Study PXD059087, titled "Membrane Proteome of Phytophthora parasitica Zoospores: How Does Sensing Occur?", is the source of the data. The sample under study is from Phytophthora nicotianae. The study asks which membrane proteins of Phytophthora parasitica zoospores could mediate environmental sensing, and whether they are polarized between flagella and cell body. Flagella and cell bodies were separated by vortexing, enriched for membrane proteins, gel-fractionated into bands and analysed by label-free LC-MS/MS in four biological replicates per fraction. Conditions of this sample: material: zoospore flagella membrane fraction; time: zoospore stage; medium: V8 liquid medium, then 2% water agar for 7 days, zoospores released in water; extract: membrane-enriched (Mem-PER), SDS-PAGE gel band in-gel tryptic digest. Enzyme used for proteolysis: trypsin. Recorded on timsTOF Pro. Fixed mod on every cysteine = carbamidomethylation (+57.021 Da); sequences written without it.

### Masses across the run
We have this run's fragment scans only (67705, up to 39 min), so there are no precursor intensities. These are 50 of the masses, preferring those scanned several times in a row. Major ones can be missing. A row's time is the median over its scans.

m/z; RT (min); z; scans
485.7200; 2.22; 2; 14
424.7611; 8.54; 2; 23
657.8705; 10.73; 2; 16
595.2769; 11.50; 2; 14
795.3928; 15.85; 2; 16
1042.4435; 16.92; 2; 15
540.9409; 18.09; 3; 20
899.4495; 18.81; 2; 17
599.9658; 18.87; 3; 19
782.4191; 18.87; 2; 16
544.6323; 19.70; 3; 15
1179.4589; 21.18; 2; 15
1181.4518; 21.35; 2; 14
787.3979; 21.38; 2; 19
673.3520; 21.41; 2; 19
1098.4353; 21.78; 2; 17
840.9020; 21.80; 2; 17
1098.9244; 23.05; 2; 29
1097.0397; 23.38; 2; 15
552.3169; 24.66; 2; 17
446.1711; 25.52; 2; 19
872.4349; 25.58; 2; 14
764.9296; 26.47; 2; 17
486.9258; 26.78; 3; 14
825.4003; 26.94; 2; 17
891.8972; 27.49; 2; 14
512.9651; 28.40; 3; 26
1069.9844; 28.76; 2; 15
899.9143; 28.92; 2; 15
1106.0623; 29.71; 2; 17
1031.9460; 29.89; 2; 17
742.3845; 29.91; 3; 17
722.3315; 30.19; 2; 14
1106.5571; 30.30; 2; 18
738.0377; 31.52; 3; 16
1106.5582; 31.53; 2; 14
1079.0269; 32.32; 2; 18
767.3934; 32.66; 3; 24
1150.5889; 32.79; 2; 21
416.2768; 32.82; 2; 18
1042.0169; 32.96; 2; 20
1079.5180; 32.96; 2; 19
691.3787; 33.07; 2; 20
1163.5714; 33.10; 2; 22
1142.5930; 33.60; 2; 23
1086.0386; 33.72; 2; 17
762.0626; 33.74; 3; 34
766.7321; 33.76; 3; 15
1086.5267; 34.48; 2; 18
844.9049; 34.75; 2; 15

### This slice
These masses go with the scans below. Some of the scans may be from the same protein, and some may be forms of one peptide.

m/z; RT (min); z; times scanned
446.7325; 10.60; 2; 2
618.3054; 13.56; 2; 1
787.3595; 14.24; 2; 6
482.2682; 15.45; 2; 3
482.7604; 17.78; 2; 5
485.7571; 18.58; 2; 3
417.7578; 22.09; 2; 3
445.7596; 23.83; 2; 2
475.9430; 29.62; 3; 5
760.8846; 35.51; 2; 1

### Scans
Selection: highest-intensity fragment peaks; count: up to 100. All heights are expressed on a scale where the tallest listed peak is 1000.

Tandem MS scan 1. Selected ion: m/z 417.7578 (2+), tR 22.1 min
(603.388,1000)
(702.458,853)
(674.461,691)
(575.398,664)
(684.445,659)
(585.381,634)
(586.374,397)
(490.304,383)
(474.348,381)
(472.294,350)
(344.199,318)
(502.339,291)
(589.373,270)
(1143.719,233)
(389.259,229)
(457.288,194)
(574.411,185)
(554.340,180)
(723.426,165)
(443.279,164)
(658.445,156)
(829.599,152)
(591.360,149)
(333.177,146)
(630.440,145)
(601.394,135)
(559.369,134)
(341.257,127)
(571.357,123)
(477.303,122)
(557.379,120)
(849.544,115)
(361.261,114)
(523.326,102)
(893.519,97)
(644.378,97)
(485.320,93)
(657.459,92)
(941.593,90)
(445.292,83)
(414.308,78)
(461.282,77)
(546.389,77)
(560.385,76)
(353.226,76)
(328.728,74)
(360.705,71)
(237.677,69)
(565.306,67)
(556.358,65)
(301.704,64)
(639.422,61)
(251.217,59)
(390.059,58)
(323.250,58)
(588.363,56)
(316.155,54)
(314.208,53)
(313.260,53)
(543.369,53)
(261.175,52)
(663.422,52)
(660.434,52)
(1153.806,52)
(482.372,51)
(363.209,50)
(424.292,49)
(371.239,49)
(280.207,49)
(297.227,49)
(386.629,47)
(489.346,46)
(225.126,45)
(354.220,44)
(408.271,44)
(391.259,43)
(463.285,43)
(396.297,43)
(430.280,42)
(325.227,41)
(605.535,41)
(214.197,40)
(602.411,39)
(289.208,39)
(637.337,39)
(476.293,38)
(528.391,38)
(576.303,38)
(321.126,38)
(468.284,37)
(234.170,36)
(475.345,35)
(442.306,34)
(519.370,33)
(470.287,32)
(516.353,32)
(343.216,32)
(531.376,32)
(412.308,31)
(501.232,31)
Fragment ions:
m/z 333.177: y3 +TVN
m/z 389.259: b3 +KIF
m/z 502.339: b4 +I
m/z 603.388: b5 +T
m/z 702.458: b6 +V
m/z 316.155: y3-NH3
m/z 576.303: y5-NH3
m/z 371.239: b3-H2O
m/z 485.320: b4-NH3
m/z 585.381: b5-H2O
m/z 684.445: b6-H2O
m/z 343.216: b6-NH3 2+
m/z 361.261: a3
m/z 474.348: a4
m/z 674.461: a6
m/z 314.208: ITV internal
Top candidate: KIFITVN, 35%; or KLFLTVN, 5%

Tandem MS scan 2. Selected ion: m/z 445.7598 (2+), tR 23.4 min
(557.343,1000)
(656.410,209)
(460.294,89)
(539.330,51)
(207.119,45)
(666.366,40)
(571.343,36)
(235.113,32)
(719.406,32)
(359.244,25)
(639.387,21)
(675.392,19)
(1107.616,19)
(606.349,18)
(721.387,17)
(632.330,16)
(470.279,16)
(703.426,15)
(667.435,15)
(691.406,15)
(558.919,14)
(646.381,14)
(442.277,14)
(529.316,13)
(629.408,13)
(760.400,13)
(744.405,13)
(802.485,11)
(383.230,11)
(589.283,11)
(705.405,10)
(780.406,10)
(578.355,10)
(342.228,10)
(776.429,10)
Fragment ions:
m/z 359.244: y3 +LAR
m/z 460.294: y4 +T
m/z 557.343: y5 +P
m/z 656.410: y6 +V
m/z 442.277: y4-H2O
m/z 539.330: y5-H2O
m/z 639.387: y6-NH3
m/z 383.230: PTLA internal
Top candidate: SFVPTLAR, 90%

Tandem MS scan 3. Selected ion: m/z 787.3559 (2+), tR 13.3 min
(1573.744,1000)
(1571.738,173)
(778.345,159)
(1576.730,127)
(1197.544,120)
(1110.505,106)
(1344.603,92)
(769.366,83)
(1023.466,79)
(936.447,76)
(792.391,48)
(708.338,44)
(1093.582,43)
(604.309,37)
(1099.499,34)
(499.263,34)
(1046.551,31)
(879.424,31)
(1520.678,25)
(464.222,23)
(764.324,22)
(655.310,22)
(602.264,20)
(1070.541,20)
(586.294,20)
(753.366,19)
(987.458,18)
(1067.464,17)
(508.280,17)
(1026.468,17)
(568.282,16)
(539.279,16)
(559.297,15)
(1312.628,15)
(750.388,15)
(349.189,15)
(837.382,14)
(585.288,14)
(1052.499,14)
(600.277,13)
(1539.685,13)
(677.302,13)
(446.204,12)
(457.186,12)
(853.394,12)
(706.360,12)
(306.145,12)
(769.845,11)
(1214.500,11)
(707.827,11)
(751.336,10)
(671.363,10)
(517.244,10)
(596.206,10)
Fragment ions:
m/z 604.309: y6
m/z 792.391: y8 +ST
m/z 879.424: y9 +S
m/z 936.447: y10 +G
m/z 1110.505: y12 +SS
m/z 1197.544: y13 +S
m/z 1344.603: y14 +F
m/z 464.222: b5
m/z 586.294: y6-H2O
m/z 446.204: b5-H2O
m/z 764.324: b9-H2O
m/z 306.145: SAF internal
Top candidate: ASAFSSSGSSTGSLDGR, 99%

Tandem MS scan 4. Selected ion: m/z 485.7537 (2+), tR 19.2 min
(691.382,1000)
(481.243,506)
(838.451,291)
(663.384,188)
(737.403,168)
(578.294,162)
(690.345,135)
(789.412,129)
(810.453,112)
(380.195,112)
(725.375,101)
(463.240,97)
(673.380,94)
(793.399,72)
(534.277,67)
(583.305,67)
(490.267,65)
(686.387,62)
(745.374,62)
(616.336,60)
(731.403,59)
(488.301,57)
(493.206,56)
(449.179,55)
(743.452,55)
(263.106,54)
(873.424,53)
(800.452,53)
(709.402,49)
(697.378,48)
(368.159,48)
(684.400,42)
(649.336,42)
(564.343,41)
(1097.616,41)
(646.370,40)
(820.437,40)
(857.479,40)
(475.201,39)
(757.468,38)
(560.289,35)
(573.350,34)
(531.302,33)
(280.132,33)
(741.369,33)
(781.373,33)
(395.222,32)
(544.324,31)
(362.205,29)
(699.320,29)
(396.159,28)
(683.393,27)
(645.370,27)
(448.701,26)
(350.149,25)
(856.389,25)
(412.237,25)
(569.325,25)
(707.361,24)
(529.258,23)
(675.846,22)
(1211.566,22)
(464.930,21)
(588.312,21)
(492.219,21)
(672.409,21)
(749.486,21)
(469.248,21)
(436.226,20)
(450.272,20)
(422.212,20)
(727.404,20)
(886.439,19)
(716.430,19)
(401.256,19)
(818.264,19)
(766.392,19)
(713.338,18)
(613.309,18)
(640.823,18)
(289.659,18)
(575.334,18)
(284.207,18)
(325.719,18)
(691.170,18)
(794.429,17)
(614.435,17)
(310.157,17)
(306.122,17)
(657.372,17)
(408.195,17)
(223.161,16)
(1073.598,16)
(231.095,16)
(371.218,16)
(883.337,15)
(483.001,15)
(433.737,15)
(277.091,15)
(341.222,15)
Fragment ions:
m/z 280.132: y2 +FN
m/z 490.267: y4 +PI
m/z 380.195: b3 +IHE
m/z 481.243: b4 +T
m/z 578.294: b5 +P
m/z 691.382: b6 +I
m/z 838.451: b7 +F
m/z 263.106: y2-NH3
m/z 560.289: b5-H2O
m/z 820.437: b7-H2O
m/z 663.384: a6
m/z 810.453: a7
m/z 350.149: HET-H2O internal
m/z 368.159: HET internal
Top candidate: IHETPIFN, 95%

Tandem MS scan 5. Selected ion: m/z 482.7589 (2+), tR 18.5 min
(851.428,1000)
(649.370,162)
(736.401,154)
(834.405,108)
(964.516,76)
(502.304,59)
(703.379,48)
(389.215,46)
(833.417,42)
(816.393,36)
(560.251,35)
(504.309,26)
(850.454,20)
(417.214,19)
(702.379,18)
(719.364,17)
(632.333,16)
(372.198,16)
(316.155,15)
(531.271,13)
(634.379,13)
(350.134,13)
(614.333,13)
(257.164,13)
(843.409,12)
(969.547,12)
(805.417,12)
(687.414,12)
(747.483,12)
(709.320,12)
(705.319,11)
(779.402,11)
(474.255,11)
Fragment ions:
m/z 389.215: y3 +NQK
m/z 502.304: y4 +L
m/z 649.370: y5 +F
m/z 736.401: y6 +S
m/z 851.428: y7 +N[Deamidated]
m/z 316.155: b3 +IN[Deamidated]S
m/z 257.164: y2-H2O
m/z 833.417: y7-H2O
m/z 834.405: y7-NH3
m/z 417.214: y7-H2O 2+
m/z 964.516: parent
m/z 350.134: N[Deamidated]SF internal
Top candidate: IN[Deamidated]SFLNQK, 99%

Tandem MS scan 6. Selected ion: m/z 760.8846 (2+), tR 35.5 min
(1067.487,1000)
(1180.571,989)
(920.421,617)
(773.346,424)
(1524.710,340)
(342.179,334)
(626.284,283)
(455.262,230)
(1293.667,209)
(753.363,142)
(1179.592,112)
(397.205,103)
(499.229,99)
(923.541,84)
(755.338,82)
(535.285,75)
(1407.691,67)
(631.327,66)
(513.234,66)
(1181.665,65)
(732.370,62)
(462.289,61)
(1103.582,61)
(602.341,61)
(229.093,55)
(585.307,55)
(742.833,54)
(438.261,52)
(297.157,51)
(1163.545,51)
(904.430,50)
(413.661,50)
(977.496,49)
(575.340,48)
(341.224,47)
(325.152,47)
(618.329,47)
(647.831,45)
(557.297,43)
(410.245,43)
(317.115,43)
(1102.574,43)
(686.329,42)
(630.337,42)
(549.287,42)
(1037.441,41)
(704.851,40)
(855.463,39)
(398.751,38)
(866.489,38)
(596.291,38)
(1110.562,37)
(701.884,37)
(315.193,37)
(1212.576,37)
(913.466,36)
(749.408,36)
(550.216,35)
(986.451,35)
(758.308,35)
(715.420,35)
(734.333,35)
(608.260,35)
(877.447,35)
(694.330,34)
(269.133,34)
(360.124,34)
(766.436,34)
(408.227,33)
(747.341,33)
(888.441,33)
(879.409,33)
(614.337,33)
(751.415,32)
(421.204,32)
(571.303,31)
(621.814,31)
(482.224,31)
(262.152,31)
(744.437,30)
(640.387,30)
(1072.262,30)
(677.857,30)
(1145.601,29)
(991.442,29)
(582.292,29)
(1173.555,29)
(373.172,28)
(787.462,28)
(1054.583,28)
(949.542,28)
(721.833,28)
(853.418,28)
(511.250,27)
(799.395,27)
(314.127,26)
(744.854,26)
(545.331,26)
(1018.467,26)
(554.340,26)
Fragment ions:
m/z 397.205: y3 +SYK
m/z 511.250: y4 +N
m/z 1179.592: y9
m/z 229.093: b2 +NN
m/z 342.179: b3 +I
m/z 455.262: b4 +I
m/z 602.341: b5 +F
m/z 749.408: b6 +F
m/z 608.260: y5-NH3
m/z 755.338: y6-NH3
m/z 325.152: b3-NH3
m/z 585.307: b5-NH3
m/z 732.370: b6-NH3
Top candidate: NNIIFFFNNSYK, 90%

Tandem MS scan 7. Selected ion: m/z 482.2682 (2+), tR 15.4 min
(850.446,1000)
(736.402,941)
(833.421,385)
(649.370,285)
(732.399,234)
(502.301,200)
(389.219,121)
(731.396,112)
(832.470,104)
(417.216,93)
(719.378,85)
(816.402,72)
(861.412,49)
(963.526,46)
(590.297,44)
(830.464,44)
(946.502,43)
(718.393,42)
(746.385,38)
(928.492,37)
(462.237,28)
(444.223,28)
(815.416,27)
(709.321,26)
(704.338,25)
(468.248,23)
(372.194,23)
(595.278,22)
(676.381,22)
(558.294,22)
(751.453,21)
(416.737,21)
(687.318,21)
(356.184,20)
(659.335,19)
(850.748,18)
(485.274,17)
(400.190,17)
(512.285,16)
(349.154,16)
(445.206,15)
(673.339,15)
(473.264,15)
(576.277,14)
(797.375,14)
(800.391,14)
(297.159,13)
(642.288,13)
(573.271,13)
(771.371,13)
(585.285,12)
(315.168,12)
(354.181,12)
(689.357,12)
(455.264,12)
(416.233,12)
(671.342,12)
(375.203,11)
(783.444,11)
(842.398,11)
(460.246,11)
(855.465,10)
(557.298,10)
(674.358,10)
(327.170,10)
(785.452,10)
Compared with scan 5, this peptide measures about 0.98 Da lighter. Shared peaks include that scan's y3, y4, y5 and y6. Moved by the same mass: scan 5's b3 to 315.168, y7 to 850.446.
Fragment ions:
m/z 389.219: y3 +NQK
m/z 502.301: y4 +L
m/z 649.370: y5 +F
m/z 736.402: y6 +S
m/z 850.446: y7 +N
m/z 315.168: b3 +INS
m/z 462.237: b4 +F
m/z 372.194: y3-NH3
m/z 485.274: y4-NH3
m/z 718.393: y6-H2O
m/z 719.378: y6-NH3
m/z 833.421: y7-NH3
m/z 417.216: y7-NH3 2+
m/z 297.159: b3-H2O
m/z 444.223: b4-H2O
m/z 445.206: b4-NH3
m/z 558.294: b5-NH3
m/z 800.391: b7-NH3
m/z 473.264: parent-H2O 2+
m/z 963.526: parent
m/z 349.154: NSF internal
m/z 375.203: FLN internal
Top candidate: INSFLNQK, 99%

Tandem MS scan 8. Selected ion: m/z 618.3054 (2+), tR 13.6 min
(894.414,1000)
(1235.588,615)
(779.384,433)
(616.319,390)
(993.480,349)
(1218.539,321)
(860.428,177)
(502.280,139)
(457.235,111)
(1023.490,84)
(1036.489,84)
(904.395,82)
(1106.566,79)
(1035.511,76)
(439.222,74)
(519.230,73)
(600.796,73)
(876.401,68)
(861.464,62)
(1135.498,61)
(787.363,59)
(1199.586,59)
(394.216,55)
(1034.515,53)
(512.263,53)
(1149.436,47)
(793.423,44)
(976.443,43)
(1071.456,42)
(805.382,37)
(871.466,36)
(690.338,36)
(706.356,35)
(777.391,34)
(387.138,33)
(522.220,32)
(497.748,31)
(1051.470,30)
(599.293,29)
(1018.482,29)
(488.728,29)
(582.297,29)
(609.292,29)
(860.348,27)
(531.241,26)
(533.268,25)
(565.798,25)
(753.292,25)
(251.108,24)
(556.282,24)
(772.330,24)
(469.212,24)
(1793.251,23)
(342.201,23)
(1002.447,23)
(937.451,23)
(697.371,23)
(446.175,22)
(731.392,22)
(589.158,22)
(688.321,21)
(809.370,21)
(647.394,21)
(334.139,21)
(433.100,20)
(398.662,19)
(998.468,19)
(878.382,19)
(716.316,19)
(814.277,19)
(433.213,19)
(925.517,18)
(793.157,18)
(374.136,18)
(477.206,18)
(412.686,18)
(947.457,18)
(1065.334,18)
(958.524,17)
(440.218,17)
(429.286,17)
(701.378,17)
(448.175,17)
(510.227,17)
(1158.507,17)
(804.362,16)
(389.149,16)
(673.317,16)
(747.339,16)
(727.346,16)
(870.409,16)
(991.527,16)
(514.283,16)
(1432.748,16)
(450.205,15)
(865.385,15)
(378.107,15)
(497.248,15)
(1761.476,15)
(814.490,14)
Fragment ions:
m/z 502.280: y4
m/z 616.319: y5 +N
m/z 779.384: y6 +Y
m/z 894.414: y7 +D
m/z 993.480: y8 +V
m/z 497.248: y8 2+
m/z 1106.566: y9 +L
m/z 342.201: b3 +ELV
m/z 457.235: b4 +D
m/z 805.382: b7 +YNA
m/z 599.293: y5-NH3
m/z 876.401: y7-H2O
m/z 976.443: y8-NH3
m/z 488.728: y8-NH3 2+
m/z 439.222: b4-H2O
m/z 716.316: b6-H2O
m/z 787.363: b7-H2O
m/z 609.292: parent-H2O 2+
Top candidate: ELVDYNAQQR, 99%

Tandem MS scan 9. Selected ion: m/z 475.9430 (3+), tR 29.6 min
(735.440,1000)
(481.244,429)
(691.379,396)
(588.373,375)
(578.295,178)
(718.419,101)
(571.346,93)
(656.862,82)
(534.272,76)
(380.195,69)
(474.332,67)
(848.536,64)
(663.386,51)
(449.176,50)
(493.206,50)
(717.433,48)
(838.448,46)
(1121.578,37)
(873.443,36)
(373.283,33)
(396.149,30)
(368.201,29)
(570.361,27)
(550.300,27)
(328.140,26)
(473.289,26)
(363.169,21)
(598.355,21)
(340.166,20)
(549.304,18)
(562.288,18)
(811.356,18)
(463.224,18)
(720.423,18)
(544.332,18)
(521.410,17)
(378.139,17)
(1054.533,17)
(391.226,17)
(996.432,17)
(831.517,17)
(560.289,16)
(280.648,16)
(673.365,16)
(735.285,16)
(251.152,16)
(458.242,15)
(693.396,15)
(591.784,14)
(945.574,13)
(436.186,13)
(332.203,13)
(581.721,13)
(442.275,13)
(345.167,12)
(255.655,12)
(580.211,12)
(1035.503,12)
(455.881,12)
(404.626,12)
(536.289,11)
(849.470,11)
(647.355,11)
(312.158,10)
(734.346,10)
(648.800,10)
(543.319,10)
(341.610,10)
Relative to scan 4, this peptide measures about 455.31 Da heavier. Recurring here: that scan's b3, b4, b5, b6 and b7. Shifted by that mass: scan 4's y2 to 735.440 (y6 here), y4 to 945.574 (y8 here).
Fragment ions:
m/z 373.283: y3 +LLK
m/z 474.332: y4 +T
m/z 588.373: y5 +N
m/z 735.440: y6 +F
m/z 848.536: y7 +I
m/z 945.574: y8 +P
m/z 473.289: y8 2+
m/z 656.862: y11 2+ +HET
m/z 251.152: b2 +IH
m/z 380.195: b3 +E
m/z 481.244: b4 +T
m/z 578.295: b5 +P
m/z 691.379: b6 +I
m/z 838.448: b7 +F
m/z 570.361: y5-H2O
m/z 571.346: y5-NH3
m/z 717.433: y6-H2O
m/z 718.419: y6-NH3
m/z 463.224: b4-H2O
m/z 560.289: b5-H2O
m/z 280.648: b5-H2O 2+
m/z 673.365: b6-H2O
m/z 550.300: a5
m/z 663.386: a6
m/z 363.169: FNT internal
Top candidate: IHETPIFNTLLK, 99%

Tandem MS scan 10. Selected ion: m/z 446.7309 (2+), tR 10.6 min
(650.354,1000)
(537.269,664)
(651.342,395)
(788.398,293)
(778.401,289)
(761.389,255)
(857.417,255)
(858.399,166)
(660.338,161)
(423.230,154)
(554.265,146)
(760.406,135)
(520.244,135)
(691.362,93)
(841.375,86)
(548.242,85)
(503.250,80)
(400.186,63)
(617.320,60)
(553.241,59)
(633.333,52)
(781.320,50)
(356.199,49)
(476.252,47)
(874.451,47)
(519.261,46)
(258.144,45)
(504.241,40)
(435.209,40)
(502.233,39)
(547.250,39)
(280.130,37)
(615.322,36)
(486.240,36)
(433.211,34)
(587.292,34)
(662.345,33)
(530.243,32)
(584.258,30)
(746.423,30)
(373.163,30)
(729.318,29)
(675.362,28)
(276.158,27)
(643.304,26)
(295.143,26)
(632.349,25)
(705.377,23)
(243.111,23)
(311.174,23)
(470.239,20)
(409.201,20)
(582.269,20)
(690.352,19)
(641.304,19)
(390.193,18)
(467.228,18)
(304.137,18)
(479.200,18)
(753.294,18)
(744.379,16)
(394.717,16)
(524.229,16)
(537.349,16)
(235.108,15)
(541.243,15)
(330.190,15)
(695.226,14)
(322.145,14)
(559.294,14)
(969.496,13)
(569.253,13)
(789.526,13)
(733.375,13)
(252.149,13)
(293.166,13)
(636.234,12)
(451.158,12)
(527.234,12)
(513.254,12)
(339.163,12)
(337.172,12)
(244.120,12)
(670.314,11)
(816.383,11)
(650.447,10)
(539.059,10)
Fragment ions:
m/z 276.158: y2 +EK
m/z 423.230: y3 +F
m/z 537.269: y4 +N
m/z 650.354: y5 +I
m/z 778.401: y6 +Q
m/z 243.111: b2 +NQ
m/z 356.199: b3 +I
m/z 470.239: b4 +N
m/z 617.320: b5 +F
m/z 258.144: y2-H2O
m/z 519.261: y4-H2O
m/z 520.244: y4-NH3
m/z 632.349: y5-H2O
m/z 633.333: y5-NH3
m/z 760.406: y6-H2O
m/z 761.389: y6-NH3
m/z 339.163: b3-NH3
m/z 729.318: b6-NH3
Top candidate: NQINFEK, 99%

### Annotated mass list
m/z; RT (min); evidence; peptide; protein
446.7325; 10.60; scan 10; NQINFEK; atp8
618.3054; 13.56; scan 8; ELVDYNAQQR; FYVE-type domain-containing protein (W2IE86)
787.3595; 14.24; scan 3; ASAFSSSGSSTGSLDGR; FYVE-type domain-containing protein (W2IE86)
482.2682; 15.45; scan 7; INSFLNQK; atp8
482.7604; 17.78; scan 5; IN[Deamidated]SFLNQK; atp8
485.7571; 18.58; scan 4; IHETPIFN; atp8
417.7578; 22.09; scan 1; KIFITVN (only a guess); atp8, if the peptide is right
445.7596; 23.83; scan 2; SFVPTLAR; FYVE-type domain-containing protein (W2IE86)
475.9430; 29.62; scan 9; IHETPIFNTLLK; atp8
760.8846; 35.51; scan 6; NNIIFFFNNSYK; atp8

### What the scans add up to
- Scans 2, 3 and 8: 3 peptides of FYVE-type domain-containing protein (L916_15462, W2IE86). These scans cover residues 198-205 and 215-241 of its 630 residues.
- Scans 4, 5, 6, 7, 9 and 10: 5 peptides of ATP synthase F0 subunit 8 (atp8, A0A222AK33). These scans cover residues 54-72, 97-108 and 111-118 of its 130 residues. Scan 1 may belong here too.